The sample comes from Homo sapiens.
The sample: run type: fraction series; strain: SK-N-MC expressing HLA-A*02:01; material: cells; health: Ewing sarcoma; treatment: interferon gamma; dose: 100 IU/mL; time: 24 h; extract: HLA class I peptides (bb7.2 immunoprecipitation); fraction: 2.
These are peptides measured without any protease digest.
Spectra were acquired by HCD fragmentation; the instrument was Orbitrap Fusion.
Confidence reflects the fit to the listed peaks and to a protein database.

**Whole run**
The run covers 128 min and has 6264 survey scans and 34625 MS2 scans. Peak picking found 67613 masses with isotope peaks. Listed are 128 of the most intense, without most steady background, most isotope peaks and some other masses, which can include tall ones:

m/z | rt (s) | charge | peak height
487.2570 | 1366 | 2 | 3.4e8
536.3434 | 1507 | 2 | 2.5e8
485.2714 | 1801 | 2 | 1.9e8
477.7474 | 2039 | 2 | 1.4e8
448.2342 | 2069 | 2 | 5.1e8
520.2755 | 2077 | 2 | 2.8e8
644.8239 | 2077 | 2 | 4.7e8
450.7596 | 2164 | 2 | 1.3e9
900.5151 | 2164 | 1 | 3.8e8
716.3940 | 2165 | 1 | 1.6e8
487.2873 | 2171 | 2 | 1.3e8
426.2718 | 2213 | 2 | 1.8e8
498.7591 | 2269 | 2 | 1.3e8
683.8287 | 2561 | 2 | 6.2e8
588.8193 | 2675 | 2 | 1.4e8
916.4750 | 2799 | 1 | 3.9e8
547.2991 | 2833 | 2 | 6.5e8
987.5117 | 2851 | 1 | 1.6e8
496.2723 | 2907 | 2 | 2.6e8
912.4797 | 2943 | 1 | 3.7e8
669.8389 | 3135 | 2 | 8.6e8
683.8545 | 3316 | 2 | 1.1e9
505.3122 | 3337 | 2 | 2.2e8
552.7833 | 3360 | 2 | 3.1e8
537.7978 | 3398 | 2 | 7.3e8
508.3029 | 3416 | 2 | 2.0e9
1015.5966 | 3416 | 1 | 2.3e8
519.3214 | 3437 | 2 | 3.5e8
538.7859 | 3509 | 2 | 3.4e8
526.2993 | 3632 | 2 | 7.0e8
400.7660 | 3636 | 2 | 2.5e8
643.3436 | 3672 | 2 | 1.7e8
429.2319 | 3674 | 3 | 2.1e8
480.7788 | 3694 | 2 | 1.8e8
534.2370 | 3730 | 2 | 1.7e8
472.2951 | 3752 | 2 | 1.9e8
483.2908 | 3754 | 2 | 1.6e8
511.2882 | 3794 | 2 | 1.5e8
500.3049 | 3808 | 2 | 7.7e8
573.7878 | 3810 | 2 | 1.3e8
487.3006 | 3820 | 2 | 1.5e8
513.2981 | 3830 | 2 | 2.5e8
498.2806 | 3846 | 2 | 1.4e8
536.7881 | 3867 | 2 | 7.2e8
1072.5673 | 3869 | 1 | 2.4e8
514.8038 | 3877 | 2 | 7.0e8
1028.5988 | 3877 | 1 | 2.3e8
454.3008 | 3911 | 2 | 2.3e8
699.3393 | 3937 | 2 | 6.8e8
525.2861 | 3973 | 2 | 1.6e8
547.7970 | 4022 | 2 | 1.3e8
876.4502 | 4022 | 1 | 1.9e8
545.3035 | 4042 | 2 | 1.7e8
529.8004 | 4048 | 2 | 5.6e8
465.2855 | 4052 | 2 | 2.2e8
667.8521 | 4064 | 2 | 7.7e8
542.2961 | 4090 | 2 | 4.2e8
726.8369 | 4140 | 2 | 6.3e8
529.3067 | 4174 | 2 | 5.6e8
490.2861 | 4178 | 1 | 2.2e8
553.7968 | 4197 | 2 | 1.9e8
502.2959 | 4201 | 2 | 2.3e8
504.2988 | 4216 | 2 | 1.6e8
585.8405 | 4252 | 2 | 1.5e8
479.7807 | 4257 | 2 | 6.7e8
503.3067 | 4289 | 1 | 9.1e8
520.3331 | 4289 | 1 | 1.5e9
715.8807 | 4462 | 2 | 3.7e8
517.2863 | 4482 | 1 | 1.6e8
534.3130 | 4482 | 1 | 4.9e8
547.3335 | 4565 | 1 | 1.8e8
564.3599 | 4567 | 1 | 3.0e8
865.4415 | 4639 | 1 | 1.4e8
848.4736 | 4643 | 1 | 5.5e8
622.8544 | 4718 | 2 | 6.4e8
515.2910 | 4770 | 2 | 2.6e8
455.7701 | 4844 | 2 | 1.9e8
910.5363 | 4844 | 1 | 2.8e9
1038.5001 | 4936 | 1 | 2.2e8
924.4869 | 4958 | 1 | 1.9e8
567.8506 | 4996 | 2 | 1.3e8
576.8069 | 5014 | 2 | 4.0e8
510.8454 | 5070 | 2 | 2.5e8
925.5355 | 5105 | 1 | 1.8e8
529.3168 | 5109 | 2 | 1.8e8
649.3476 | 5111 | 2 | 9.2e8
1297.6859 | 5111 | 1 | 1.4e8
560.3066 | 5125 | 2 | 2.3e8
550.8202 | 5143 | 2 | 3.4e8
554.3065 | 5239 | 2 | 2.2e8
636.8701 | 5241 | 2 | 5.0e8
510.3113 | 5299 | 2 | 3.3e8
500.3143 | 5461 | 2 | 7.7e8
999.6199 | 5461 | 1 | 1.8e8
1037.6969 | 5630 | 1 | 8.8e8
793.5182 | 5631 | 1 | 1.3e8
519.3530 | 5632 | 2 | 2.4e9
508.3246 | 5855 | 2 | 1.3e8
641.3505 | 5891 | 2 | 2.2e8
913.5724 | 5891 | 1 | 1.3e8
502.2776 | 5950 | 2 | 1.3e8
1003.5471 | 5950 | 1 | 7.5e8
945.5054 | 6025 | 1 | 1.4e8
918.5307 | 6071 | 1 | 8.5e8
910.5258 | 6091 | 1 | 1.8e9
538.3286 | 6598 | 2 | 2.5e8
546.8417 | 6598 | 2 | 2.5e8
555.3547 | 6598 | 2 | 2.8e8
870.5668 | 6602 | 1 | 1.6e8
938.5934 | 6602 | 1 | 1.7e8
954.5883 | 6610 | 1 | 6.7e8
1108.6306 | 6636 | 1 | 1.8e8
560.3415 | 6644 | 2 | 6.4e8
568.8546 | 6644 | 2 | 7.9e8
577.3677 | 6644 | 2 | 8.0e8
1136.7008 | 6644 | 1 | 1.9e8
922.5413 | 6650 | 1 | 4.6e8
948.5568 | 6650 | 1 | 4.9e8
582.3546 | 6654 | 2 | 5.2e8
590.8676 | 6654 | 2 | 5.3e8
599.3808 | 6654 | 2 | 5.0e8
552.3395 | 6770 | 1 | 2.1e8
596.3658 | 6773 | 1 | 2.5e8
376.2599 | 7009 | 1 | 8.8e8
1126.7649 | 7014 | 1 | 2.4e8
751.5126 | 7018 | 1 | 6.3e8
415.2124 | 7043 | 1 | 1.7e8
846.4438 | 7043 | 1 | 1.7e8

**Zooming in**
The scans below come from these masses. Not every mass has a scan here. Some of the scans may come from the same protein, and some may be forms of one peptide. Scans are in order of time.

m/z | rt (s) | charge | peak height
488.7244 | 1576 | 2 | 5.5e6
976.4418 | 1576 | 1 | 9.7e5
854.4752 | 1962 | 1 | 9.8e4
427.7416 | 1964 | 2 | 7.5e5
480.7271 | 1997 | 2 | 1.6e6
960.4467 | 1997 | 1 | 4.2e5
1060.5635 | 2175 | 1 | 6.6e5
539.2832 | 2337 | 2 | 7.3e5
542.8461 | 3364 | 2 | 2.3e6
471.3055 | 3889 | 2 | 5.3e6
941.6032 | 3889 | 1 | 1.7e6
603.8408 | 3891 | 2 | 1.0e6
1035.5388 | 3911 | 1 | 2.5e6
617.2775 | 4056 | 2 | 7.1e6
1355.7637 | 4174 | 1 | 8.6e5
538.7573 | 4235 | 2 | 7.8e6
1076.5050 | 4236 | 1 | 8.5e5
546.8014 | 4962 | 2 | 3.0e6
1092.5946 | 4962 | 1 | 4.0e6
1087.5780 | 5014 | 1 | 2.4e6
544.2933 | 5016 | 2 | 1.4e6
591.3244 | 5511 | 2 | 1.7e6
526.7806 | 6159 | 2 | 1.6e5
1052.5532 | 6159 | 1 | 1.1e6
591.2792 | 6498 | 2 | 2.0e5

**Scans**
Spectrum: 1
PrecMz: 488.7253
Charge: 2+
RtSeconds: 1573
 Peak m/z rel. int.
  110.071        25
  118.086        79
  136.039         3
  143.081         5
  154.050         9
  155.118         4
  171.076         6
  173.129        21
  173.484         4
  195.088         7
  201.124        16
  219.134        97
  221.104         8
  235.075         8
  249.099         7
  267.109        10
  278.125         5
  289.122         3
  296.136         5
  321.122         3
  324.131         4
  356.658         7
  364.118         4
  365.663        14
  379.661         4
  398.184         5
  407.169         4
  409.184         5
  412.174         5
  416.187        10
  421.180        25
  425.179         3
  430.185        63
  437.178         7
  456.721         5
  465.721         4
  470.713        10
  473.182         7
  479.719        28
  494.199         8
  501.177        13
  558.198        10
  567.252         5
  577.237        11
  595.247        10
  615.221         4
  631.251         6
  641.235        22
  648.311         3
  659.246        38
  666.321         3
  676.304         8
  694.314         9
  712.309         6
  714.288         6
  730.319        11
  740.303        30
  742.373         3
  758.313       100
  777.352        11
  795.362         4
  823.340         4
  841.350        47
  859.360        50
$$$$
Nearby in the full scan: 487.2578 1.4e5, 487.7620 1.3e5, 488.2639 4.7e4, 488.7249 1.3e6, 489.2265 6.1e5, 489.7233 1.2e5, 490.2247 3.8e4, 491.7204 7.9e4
Sequence: SM(+15.99)EHGTVTV
Confidence in the match: very high, 99%
Fragment assignments: 758.313 is b7, 219.134 is y2, 118.086 is y1, 430.185 is b8^2, 859.360 is b8, 841.350 is b8-H2O, 659.246 is b6, 740.303 is b7-H2O, 479.719 is parent-H2O^2, 421.180 is b8-H2O^2, 110.071 is imm(H), 641.235 is b6-H2O, 201.124 is y2-H2O, 501.177 is b4, 730.319 is a7, 558.198 is b5, 595.247 is b6-CH4SO, 267.109 is EH internal, 694.314 is b7-CH4SO, 494.199 is b5-CH4SO, 235.075 is b2, 473.182 is a4, 249.099 is EH-H2O internal, 437.178 is b4-CH4SO, 195.088 is HG internal, 171.076 is b2-CH4SO, 631.251 is a6, 296.136 is HGT internal, 278.125 is HGT-H2O internal, 324.131 is EHG internal, 379.661 is b7^2, 795.362 is b8-CH4SO, 364.118 is b3, 321.122 is b6-H2O^2, 425.179 is EHGT internal, 742.373 is y7

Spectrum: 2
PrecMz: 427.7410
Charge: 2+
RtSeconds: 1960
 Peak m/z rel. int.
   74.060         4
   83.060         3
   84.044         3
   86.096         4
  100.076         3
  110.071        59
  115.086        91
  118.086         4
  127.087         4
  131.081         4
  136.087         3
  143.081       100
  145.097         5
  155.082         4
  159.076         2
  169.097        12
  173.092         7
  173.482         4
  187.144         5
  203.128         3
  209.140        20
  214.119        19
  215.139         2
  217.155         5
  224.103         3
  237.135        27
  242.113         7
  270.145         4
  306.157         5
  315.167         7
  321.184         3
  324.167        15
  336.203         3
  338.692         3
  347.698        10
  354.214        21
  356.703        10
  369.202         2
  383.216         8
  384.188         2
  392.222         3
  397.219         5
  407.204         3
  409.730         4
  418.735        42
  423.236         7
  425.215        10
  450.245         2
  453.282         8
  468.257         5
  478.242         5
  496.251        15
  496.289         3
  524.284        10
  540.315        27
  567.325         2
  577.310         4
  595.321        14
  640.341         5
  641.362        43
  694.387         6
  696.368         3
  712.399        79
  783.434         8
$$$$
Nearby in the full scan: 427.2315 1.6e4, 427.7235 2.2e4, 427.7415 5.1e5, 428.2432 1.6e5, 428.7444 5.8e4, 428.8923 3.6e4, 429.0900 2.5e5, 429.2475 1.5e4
Sequence: AAATSVHVV
Confidence in the match: very high, 99%
Fragment assignments: 143.081 is b2, 115.086 is a2, 712.399 is y7, 110.071 is imm(H), 641.362 is y6, 418.735 is parent-H2O^2, 540.315 is y5, 237.135 is VH internal, 354.214 is y3, 209.140 is VH-CO internal, 214.119 is b3, 324.167 is SVH internal, 425.215 is TSVH internal, 356.703 is y7^2, 347.698 is y7-H2O^2, 383.216 is y8-H2O^2, 453.282 is y4, 783.434 is y8, 173.092 is AT internal, 423.236 is SVHV internal, 315.167 is b4, 694.387 is y7-H2O, 306.157 is SVH-H2O internal, 145.097 is AT-CO internal, 217.155 is y2, 155.082 is AT-H2O internal, 118.086 is y1, 74.060 is imm(T), 336.203 is y3-H2O, 392.222 is y8^2, 321.184 is y6^2, 100.076 is y1-H2O, 384.188 is b5-H2O, 369.202 is b8^2

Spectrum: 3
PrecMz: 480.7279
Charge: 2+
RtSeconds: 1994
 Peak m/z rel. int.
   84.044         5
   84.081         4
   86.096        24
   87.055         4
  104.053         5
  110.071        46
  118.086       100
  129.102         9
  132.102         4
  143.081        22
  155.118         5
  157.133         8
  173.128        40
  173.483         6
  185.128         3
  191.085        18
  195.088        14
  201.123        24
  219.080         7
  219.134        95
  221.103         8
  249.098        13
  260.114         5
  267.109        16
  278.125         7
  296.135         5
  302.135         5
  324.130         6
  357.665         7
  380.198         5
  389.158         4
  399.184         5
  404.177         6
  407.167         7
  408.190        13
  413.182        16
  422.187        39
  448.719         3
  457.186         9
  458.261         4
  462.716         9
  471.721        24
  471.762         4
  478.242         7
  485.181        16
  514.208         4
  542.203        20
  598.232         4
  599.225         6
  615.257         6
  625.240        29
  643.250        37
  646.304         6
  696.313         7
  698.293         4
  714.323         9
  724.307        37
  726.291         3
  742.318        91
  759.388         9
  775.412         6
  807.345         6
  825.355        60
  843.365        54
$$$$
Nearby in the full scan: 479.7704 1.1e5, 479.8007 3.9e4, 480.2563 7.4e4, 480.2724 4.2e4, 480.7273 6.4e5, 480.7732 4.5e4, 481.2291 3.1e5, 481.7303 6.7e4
Against scan 1, the neutral mass is about 15.99 Da lighter. Shared peaks include that scan's y1 and y2. Shifted by that mass: scan 1's b2 to 219.080, b4 to 485.181, b5 to 542.203, b6 to 643.250, b7 to 742.318.
Sequence: SMEHGTVTV
Confidence in the match: very high, 99%
Fragment assignments: 118.086 is y1, 219.134 is y2, 742.318 is b7, 825.355 is b8-H2O, 843.365 is b8, 110.071 is imm(H), 422.187 is b8^2, 724.307 is b7-H2O, 643.250 is b6, 625.240 is b6-H2O, 471.721 is parent-H2O^2, 201.123 is y2-H2O, 542.203 is b5, 191.085 is a2, 485.181 is b4, 413.182 is b8-H2O^2, 267.109 is EH internal, 195.088 is HG internal, 249.098 is EH-H2O internal, 714.323 is a7, 457.186 is a4, 278.125 is HGT-H2O internal, 219.080 is b2, 615.257 is a6, 324.130 is EHG internal, 296.135 is HGT internal, 104.053 is imm(M), 84.044 is imm(E-H2O), 458.261 is y5-H2O, 514.208 is a5

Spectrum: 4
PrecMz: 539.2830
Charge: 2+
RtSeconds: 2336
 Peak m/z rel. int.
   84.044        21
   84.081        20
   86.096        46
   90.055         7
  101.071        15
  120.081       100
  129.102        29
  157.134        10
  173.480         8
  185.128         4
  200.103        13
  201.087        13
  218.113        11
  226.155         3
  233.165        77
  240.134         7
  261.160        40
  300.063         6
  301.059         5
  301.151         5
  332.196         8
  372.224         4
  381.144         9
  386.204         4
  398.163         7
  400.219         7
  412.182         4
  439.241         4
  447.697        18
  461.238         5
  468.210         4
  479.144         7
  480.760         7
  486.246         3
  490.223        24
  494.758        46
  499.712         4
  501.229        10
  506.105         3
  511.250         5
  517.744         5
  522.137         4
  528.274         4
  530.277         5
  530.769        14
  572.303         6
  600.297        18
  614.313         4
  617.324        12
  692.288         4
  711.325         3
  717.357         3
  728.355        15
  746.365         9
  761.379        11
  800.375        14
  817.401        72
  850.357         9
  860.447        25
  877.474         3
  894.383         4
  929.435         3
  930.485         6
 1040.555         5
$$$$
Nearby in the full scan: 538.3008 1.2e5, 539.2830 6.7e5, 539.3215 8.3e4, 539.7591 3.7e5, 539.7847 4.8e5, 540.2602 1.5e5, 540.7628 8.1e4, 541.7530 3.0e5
Sequence: FLAEKGDVQA
Confidence in the match: very high, 99%
Fragment assignments: 120.081 is imm(F), 233.165 is a2, 817.401 is y8, 494.758 is b9^2, 86.096 is imm(L/I), 261.160 is b2, 860.447 is b8, 84.044 is imm(E-H2O), 84.081 is imm(K-NH3), 600.297 is y6-NH3, 101.071 is imm(Q), 728.355 is y7-H2O, 800.375 is y8-NH3, 530.769 is parent-NH3^2, 200.103 is y2-H2O, 201.087 is y2-NH3, 617.324 is y6, 761.379 is b7, 218.113 is y2, 157.134 is LA-CO internal, 746.365 is y7, 332.196 is b3, 90.055 is y1, 400.219 is KGDV internal, 572.303 is b5-NH3, 930.485 is y9, 301.151 is KGD internal, 530.277 is parent-H2O^2, 461.238 is b4, 386.204 is AEKG internal, 185.128 is LA internal, 486.246 is b9-NH3^2

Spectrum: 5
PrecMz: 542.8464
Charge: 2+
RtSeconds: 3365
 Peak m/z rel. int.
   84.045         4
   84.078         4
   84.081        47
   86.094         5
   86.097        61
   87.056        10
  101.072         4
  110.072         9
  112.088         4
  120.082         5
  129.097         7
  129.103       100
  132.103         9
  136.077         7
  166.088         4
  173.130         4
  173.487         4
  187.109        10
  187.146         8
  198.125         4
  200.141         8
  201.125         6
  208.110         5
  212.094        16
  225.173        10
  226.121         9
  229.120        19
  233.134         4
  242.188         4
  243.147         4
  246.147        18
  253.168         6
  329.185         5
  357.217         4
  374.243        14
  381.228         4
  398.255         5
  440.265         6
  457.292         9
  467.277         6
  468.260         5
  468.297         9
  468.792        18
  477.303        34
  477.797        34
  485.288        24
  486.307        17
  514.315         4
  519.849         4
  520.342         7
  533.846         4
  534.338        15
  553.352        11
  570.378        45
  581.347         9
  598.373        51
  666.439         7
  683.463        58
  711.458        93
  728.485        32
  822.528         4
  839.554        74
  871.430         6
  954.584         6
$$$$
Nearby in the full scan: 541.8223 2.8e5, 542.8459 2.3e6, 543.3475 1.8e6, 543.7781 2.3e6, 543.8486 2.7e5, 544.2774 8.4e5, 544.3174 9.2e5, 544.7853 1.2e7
Sequence: RLQSLIKNI
Confidence in the match: very high, 99%
Fragment assignments: 711.458 is b6, 839.554 is b7, 86.097 is imm(L/I), 683.463 is a6, 598.373 is b5, 84.081 is imm(K-NH3), 570.378 is a5, 477.303 is b8^2, 485.288 is b4, 229.120 is y2-NH3, 246.147 is y2, 468.792 is b8-NH3^2, 534.338 is parent-NH3^2, 374.243 is y3, 87.056 is imm(N), 468.297 is b8-H2O^2, 581.347 is b5-NH3, 457.292 is a4, 132.103 is y1, 201.125 is SL internal, 467.277 is b4-H2O, 253.168 is b2-NH3, 468.260 is b4-NH3, 329.185 is LQS internal, 398.255 is b3, 173.130 is SL-CO internal, 101.072 is imm(Q), 822.528 is b7-NH3, 357.217 is y3-NH3, 112.088 is imm(R-NH3), 533.846 is parent-H2O^2, 243.147 is b4^2, 84.045 is imm(Q-NH3), 381.228 is b3-NH3, 242.188 is IK internal

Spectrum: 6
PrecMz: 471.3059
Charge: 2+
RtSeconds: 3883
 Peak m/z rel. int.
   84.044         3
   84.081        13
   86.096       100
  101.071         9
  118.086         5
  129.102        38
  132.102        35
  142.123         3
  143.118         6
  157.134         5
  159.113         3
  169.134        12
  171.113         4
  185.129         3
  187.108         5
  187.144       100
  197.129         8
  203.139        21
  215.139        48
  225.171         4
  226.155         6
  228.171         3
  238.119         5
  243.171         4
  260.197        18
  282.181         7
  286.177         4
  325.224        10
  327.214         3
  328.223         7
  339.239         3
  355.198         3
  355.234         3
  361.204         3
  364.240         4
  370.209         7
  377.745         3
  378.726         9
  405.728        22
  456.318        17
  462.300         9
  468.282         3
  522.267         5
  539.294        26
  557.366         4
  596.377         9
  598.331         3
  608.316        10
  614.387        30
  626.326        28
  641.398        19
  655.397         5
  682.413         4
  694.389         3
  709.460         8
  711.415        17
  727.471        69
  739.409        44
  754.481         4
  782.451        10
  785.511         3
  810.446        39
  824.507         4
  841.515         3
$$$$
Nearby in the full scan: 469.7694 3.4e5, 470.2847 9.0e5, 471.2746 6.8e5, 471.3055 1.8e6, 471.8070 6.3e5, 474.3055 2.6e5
Sequence: TLIGTPVKI
Confidence in the match: very high, 99%
Fragment assignments: 86.096 is imm(L/I), 187.144 is a2, 727.471 is y7, 215.139 is b2, 132.102 is y1, 614.387 is y6, 260.197 is y2, 456.318 is y4, 84.081 is imm(K-NH3), 325.224 is PVK internal, 462.300 is parent-H2O^2, 596.377 is y6-H2O, 709.460 is y7-H2O, 197.129 is b2-H2O, 328.223 is b3, 143.118 is IG-CO internal, 171.113 is IG internal, 557.366 is y5, 364.240 is y7^2, 243.171 is y2-NH3, 682.413 is b7, 468.282 is b5-H2O, 355.234 is y7-H2O^2, 355.198 is GTPV internal, 228.171 is VK internal
Looks chimeric with: RLGPDSLAL, 2+, precursor 471.27. Ions: 203.139 is y2, 327.214 is b3, 539.294 is b5, 626.326 is b6, 739.409 is b7, 810.446 is b8

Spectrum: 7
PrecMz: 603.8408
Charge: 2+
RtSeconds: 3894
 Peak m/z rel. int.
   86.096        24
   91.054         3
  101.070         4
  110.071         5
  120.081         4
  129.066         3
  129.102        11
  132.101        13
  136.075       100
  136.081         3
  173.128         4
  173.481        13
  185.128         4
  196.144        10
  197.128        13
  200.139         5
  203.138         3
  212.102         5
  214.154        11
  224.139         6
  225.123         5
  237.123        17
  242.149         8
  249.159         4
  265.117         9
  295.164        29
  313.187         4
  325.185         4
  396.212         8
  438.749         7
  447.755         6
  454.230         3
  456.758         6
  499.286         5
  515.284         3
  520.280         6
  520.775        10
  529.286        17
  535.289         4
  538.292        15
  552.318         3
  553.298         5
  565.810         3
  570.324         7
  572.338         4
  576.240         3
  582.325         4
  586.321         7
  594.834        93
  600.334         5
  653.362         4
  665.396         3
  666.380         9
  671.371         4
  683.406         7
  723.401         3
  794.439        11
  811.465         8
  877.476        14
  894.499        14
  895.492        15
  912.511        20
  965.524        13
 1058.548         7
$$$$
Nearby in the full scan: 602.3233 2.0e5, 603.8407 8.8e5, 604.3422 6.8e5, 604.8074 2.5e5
Sequence: QLAKELGATYL
Confidence in the match: very high, 99%
Fragment assignments: 136.075 is imm(Y), 594.834 is parent-H2O^2, 295.164 is y2, 86.096 is imm(L/I), 912.511 is b9, 237.123 is TY-CO internal, 529.286 is b10-H2O^2, 895.492 is b9-NH3, 538.292 is b10^2, 894.499 is y8, 132.101 is y1, 965.524 is y9, 794.439 is b8-NH3, 214.154 is a2, 666.380 is b6-NH3, 265.117 is TY internal, 242.149 is b2, 811.465 is b8, 396.212 is y3, 438.749 is y8-H2O^2, 1058.548 is b10-NH3, 570.324 is b5, 683.406 is b6, 224.139 is b2-H2O, 447.755 is y8^2, 456.758 is b9^2, 553.298 is b5-NH3, 200.139 is AK internal, 225.123 is b2-NH3, 101.070 is a1, 185.128 is LA internal, 313.187 is b3, 129.066 is GA internal, 552.318 is b5-H2O, 665.396 is b6-H2O, 723.401 is b7-NH3

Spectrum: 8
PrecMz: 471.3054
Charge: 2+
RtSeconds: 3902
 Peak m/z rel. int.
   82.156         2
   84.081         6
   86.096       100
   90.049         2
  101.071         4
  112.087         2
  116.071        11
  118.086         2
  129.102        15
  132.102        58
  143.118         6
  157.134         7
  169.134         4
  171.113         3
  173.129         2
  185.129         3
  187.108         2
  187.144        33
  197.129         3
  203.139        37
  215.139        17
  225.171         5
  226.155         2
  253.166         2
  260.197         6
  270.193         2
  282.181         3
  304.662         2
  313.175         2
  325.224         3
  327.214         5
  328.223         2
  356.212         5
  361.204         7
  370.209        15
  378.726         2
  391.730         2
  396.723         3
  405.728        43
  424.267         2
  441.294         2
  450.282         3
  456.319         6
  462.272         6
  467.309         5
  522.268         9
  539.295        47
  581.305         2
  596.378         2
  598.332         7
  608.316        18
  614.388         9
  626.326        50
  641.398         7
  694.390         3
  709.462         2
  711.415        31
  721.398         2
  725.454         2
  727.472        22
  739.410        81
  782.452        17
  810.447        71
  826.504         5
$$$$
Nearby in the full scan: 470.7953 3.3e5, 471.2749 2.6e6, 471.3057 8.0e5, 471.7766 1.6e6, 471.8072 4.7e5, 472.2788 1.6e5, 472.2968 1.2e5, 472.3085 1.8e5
The same precursor as scan 6 and at about the same time. Shared peaks include scan 6's b2, b3, y1, y2, y4, y6 and y7.
Sequence: TLIGTPVKI
Confidence in the match: very high, 99%
Fragment assignments: 86.096 is imm(L/I), 132.102 is y1, 187.144 is a2, 727.472 is y7, 215.139 is b2, 614.388 is y6, 84.081 is imm(K-NH3), 260.197 is y2, 456.319 is y4, 197.129 is b2-H2O, 325.224 is PVK internal, 328.223 is b3, 596.378 is y6-H2O, 709.462 is y7-H2O
Looks chimeric with: RLGPDSLAL, 2+, precursor 471.27. Ions: 203.139 is y2, 270.193 is b2, 327.214 is b3, 424.267 is b4, 539.295 is b5, 626.326 is b6, 739.410 is b7, 810.447 is b8

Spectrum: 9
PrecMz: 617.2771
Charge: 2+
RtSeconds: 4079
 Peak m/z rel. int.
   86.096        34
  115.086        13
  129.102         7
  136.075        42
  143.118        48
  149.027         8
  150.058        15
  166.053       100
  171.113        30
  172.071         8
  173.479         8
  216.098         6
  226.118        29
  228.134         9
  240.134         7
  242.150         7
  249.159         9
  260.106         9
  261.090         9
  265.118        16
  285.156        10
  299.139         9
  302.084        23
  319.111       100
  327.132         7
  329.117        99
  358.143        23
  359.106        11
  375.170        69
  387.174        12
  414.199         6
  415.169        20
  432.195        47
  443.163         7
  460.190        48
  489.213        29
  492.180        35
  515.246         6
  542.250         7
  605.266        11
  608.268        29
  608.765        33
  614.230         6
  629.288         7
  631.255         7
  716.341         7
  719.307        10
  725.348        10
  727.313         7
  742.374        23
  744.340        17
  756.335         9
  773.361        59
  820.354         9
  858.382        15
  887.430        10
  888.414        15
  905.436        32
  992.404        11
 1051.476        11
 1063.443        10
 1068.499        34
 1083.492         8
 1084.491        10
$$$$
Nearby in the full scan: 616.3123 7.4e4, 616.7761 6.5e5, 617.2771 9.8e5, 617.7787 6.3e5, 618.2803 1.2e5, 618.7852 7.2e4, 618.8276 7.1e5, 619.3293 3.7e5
Sequence: GLAGDTNLYYM(+15.99)
Confidence in the match: very high, 99%
Fragment assignments: 166.053 is y1, 329.117 is y2, 143.118 is a2, 136.075 is imm(Y), 492.180 is y3, 1068.499 is b10, 86.096 is imm(L/I), 608.765 is parent-NH3^2, 905.436 is b9, 171.113 is b2, 608.268 is parent-H2O^2, 742.374 is b8, 265.118 is y2-CH4SO, 888.414 is b9-NH3, 605.266 is y4, 992.404 is y8, 1051.476 is b10-NH3, 1063.443 is y9, 719.307 is y5, 725.348 is b8-NH3, 887.430 is b9-H2O, 299.139 is YY-CO internal, 820.354 is y6, 228.134 is NL internal, 629.288 is b7, 242.150 is b3, 327.132 is YY internal, 216.098 is TN internal, 515.246 is b6, 414.199 is b5

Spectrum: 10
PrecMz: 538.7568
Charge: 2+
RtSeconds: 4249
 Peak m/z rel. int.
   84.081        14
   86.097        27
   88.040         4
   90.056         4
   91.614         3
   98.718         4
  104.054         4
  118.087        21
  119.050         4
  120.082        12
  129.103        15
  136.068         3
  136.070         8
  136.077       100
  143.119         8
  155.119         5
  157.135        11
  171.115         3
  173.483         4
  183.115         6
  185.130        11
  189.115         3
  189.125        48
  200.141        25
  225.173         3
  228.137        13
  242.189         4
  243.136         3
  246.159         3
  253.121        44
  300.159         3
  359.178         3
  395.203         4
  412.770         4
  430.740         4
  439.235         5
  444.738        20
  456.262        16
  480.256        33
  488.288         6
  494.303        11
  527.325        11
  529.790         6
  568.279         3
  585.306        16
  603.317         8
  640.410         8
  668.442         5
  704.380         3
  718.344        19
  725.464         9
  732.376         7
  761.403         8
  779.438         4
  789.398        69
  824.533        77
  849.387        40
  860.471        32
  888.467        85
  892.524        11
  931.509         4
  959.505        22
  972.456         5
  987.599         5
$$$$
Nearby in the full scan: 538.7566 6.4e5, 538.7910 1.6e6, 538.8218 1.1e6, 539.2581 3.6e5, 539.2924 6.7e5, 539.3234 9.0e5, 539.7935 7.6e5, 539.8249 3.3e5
Sequence: NLMDDIERA
Confidence in the match: very high, 99%
Fragment assignments: 849.387 is y7, 86.097 is imm(L/I), 200.141 is a2, 718.344 is y6, 585.306 is y5-H2O, 228.137 is b2, 603.317 is y5, 488.288 is y4, 90.056 is y1, 88.040 is imm(D), 104.054 is imm(M), 359.178 is b3, 246.159 is y2
Looks chimeric with: RLADEFGVAV, 2+, precursor 538.79. Ions: 118.087 is y1, 189.125 is y2, 456.262 is b4, 732.376 is b6, 789.398 is b7, 888.467 is b8, 959.505 is b9

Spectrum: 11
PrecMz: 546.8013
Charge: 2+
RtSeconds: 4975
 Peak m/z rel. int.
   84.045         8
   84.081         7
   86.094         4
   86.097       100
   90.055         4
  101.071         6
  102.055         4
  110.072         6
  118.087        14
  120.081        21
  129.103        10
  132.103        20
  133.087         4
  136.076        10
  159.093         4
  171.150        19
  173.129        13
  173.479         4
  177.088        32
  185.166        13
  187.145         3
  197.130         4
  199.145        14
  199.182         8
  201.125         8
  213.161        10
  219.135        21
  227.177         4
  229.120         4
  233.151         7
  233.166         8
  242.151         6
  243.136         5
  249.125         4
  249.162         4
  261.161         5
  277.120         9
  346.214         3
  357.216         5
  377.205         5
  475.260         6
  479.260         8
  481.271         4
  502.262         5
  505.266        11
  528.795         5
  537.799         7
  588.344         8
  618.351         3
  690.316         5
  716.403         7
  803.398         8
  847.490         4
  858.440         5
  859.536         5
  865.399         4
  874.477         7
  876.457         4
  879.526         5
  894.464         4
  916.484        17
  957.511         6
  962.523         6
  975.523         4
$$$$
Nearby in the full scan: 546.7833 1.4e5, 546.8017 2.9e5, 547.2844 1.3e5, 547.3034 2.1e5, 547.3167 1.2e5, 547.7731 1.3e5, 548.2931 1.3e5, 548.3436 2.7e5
Sequence: VVFEIQGTTV
Confidence in the match: very high, 99%
Fragment assignments: 86.097 is imm(L/I), 120.081 is imm(F), 219.135 is y2, 171.150 is a2, 118.087 is y1, 199.145 is b2, 505.266 is y5, 277.120 is FE internal, 84.045 is imm(E-H2O), 201.125 is y2-H2O, 588.344 is b5, 537.799 is parent-H2O^2, 874.477 is b8, 716.403 is b6, 242.151 is IQ internal, 475.260 is b4, 101.071 is imm(Q), 957.511 is b9-H2O, 377.205 is y4, 243.136 is EI internal, 975.523 is b9, 876.457 is y8-H2O, 894.464 is y8, 102.055 is imm(E), 249.125 is FE-CO internal, 618.351 is y6, 346.214 is b3

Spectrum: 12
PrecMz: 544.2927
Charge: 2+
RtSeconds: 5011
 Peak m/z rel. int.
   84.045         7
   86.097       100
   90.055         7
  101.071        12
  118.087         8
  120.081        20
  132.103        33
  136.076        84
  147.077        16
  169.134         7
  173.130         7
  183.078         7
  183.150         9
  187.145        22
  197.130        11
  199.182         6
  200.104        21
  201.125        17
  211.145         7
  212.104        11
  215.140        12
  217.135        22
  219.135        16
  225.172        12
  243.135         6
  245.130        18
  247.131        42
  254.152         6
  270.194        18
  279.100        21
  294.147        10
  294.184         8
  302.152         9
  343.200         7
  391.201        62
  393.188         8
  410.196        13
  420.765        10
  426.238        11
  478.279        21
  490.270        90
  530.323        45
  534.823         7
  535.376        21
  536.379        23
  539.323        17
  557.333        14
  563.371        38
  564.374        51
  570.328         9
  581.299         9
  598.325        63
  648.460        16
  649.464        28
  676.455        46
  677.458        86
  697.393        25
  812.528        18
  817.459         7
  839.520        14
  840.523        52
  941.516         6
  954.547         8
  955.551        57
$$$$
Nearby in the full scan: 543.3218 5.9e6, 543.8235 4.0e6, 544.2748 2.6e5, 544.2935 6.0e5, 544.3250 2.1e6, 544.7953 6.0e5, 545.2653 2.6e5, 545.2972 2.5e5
Sequence: AQIEGVVPFGA
Confidence in the match: very high, 99%
Fragment assignments: 86.097 is imm(L/I), 490.270 is y5, 598.325 is b6, 391.201 is y4, 697.393 is b7, 200.104 is b2, 120.081 is imm(F), 147.077 is y2, 101.071 is imm(Q), 294.147 is y3, 581.299 is b6-NH3, 570.328 is a6, 302.152 is PFG internal, 84.045 is imm(E-H2O), 90.055 is y1, 183.078 is b2-NH3, 941.516 is b9
Looks chimeric with: RLPPVLYDI, 2+, precursor 543.32. Ions: 132.103 is y1, 247.131 is y2, 270.194 is b2, 410.196 is y3, 563.371 is b5, 676.455 is b6, 839.520 is b7, 954.547 is b8

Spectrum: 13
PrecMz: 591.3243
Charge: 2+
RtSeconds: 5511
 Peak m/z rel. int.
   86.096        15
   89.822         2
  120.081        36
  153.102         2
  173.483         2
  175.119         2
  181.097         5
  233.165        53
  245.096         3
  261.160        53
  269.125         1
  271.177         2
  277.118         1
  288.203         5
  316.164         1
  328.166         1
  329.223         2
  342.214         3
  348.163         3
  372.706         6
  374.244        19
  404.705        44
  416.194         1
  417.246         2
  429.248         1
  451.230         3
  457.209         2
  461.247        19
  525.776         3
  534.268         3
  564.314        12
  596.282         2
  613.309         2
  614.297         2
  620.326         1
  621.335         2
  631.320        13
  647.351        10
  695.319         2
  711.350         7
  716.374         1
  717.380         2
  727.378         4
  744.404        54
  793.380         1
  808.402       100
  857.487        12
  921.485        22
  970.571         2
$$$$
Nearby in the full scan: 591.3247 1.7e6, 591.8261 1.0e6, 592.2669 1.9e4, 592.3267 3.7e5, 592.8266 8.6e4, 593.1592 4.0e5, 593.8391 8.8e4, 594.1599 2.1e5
Sequence: FLLPM(+15.99)FERL
Confidence in the match: very high, 99%
Fragment assignments: 808.402 is y6, 744.404 is y6-CH4SO, 261.160 is b2, 233.165 is a2, 404.705 is y6^2, 120.081 is imm(F), 921.485 is y7, 461.247 is y7^2, 374.244 is b3, 86.096 is imm(L/I), 857.487 is y7-CH4SO, 564.314 is y4, 647.351 is y5-CH4SO, 711.350 is y5, 372.706 is y6-CH4SO^2, 288.203 is y2, 245.096 is PM(+15.99) internal, 525.776 is b8^2, 271.177 is y2-NH3, 417.246 is y3, 970.571 is y8-CH4SO, 429.248 is y7-CH4SO^2, 277.118 is FE internal

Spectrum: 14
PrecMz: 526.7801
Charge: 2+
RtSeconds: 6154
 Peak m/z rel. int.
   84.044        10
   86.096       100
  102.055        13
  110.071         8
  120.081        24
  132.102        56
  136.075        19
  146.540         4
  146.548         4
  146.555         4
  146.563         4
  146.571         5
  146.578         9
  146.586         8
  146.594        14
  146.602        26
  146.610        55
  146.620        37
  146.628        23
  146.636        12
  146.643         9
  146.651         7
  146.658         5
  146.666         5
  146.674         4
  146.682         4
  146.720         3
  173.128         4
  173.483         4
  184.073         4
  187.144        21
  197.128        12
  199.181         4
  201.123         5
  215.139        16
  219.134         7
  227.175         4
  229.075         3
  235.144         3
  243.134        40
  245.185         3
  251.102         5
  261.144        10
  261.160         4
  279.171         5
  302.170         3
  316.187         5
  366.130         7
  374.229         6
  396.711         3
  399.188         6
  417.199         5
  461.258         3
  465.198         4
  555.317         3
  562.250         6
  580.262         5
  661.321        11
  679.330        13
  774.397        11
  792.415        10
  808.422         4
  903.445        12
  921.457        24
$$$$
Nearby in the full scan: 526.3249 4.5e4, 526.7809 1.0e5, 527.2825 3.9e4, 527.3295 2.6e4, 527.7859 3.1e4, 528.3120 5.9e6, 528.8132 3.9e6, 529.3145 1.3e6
Sequence: TLSDYVLEL
Confidence in the match: very high, 99%
Fragment assignments: 86.096 is imm(L/I), 132.102 is y1, 243.134 is y2-H2O, 921.457 is b8, 187.144 is a2, 136.075 is imm(Y), 215.139 is b2, 102.055 is imm(E), 679.330 is b6, 903.445 is b8-H2O, 197.128 is b2-H2O, 661.321 is b6-H2O, 774.397 is b7-H2O, 261.144 is y2, 792.415 is b7, 84.044 is imm(E-H2O), 366.130 is SDY internal, 374.229 is y3, 399.188 is b4-H2O, 562.250 is b5-H2O, 201.123 is LS internal, 580.262 is b5, 417.199 is b4, 465.198 is SDYV internal, 173.128 is LS-CO internal, 302.170 is b3

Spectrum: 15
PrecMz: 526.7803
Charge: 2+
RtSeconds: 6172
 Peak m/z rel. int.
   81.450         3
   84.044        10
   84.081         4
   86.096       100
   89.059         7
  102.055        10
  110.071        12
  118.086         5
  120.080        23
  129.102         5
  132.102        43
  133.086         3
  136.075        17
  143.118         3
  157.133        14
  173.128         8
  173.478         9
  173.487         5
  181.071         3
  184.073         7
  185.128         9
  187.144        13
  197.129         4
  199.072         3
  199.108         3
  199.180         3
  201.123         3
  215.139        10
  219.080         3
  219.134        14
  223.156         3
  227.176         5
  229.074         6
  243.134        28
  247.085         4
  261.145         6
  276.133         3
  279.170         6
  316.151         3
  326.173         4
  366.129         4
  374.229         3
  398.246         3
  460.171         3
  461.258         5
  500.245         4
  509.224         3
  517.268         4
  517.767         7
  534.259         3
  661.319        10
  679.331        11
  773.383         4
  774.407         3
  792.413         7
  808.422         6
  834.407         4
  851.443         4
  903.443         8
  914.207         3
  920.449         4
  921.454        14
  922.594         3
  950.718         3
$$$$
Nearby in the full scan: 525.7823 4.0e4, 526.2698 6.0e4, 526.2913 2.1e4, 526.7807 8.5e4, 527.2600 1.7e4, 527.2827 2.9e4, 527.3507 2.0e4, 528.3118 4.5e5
Same precursor as scan 14 and at about the same time. Recurring here: that scan's b2, b6, b7, b8, y1, y2 and y3.
Sequence: TLSDYVLEL
Confidence in the match: high, 95%
Fragment assignments: 86.096 is imm(L/I), 132.102 is y1, 243.134 is y2-H2O, 136.075 is imm(Y), 921.454 is b8, 187.144 is a2, 679.331 is b6, 661.319 is b6-H2O, 102.055 is imm(E), 84.044 is imm(E-H2O), 215.139 is b2, 903.443 is b8-H2O, 173.128 is LS-CO internal, 792.413 is b7, 261.145 is y2, 197.129 is b2-H2O, 366.129 is SDY internal, 201.123 is LS internal, 316.151 is LSD internal, 374.229 is y3, 774.407 is b7-H2O

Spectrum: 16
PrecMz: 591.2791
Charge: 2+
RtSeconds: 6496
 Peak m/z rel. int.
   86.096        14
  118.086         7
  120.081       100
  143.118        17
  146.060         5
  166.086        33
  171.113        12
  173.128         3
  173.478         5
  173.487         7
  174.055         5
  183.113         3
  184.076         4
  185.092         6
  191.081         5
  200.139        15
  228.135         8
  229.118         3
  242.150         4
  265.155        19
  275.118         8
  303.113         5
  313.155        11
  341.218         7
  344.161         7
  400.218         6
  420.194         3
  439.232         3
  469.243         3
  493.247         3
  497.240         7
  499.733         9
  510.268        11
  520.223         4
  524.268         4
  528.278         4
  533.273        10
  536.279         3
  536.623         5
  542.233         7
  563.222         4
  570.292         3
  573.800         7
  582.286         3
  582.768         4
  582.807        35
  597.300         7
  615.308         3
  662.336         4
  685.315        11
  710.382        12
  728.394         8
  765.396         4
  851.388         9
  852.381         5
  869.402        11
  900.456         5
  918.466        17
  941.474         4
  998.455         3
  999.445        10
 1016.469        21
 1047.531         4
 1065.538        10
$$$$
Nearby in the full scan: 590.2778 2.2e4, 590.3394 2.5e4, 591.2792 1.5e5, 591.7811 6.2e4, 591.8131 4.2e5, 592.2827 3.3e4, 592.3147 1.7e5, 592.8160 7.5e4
Sequence: NLLDNDPSFF
Confidence in the match: very high, 99%
Fragment assignments: 120.081 is imm(F), 166.086 is y1, 1016.469 is b9, 200.139 is a2, 86.096 is imm(L/I), 313.155 is y2, 685.315 is b6, 869.402 is b8, 999.445 is b9-NH3, 851.388 is b8-H2O, 228.135 is b2, 341.218 is b3, 497.240 is y4, 185.092 is PS internal, 852.381 is b8-NH3, 582.768 is parent-NH3^2, 229.118 is LD internal, 570.292 is b5, 998.455 is b9-H2O

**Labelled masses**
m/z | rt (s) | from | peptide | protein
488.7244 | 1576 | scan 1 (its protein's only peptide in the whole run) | SM(+15.99)EHGTVTV | CDC45 (rests on one peptide)
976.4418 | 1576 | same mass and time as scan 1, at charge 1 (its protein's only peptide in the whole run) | SM(+15.99)EHGTVTV | CDC45 (rests on one peptide)
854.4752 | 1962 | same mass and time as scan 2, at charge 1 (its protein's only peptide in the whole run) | AAATSVHVV | ARHGAP17 (rests on one peptide)
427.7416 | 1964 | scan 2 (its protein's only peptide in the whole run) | AAATSVHVV | ARHGAP17 (rests on one peptide)
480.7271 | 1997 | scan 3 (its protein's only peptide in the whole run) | SMEHGTVTV | CDC45 (rests on one peptide)
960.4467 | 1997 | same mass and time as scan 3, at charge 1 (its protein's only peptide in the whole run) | SMEHGTVTV | CDC45 (rests on one peptide)
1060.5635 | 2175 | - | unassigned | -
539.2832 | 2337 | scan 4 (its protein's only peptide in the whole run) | FLAEKGDVQA | SEL1L (rests on one peptide)
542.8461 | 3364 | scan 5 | RLQSLIKNI | HLTF
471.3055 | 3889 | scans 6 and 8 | TLIGTPVKI | RACGAP1
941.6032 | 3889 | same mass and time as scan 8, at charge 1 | TLIGTPVKI | RACGAP1
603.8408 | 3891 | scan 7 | QLAKELGATYL | RHOBTB3
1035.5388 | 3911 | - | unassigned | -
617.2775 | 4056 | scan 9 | GLAGDTNLYYM(+15.99) | THOC5
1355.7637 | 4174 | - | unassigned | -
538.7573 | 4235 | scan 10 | NLMDDIERA | CCT8
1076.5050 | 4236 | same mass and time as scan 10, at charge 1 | NLMDDIERA | CCT8
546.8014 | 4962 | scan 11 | VVFEIQGTTV | RHOBTB3
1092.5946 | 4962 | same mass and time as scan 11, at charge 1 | VVFEIQGTTV | RHOBTB3
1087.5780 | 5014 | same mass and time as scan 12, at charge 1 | AQIEGVVPFGA | HLTF
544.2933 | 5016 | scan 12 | AQIEGVVPFGA | HLTF
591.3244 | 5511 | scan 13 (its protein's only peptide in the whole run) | FLLPM(+15.99)FERL | DDX54 (rests on one peptide)
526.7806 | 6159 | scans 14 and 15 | TLSDYVLEL | THOC5
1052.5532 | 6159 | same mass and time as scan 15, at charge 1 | TLSDYVLEL | THOC5
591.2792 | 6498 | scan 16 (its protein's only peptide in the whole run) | NLLDNDPSFF | NAE1 (rests on one peptide)

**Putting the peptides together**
- Scans 5 and 12: 2 peptides of Helicase-like transcription factor (HLTF, Q14527). These scans cover residues 128-138 and 632-640 of its 1009 residues.
- Scans 7 and 11: 2 peptides of Rho-related BTB domain-containing protein 3 (RHOBTB3, O94955). These scans cover residues 163-173 and 422-431 of its 611 residues.
- Scans 9, 14 and 15: 2 peptides of THO complex subunit 5 (THOC5, Q13769). These scans cover residues 429-437 and 543-553 of its 683 residues.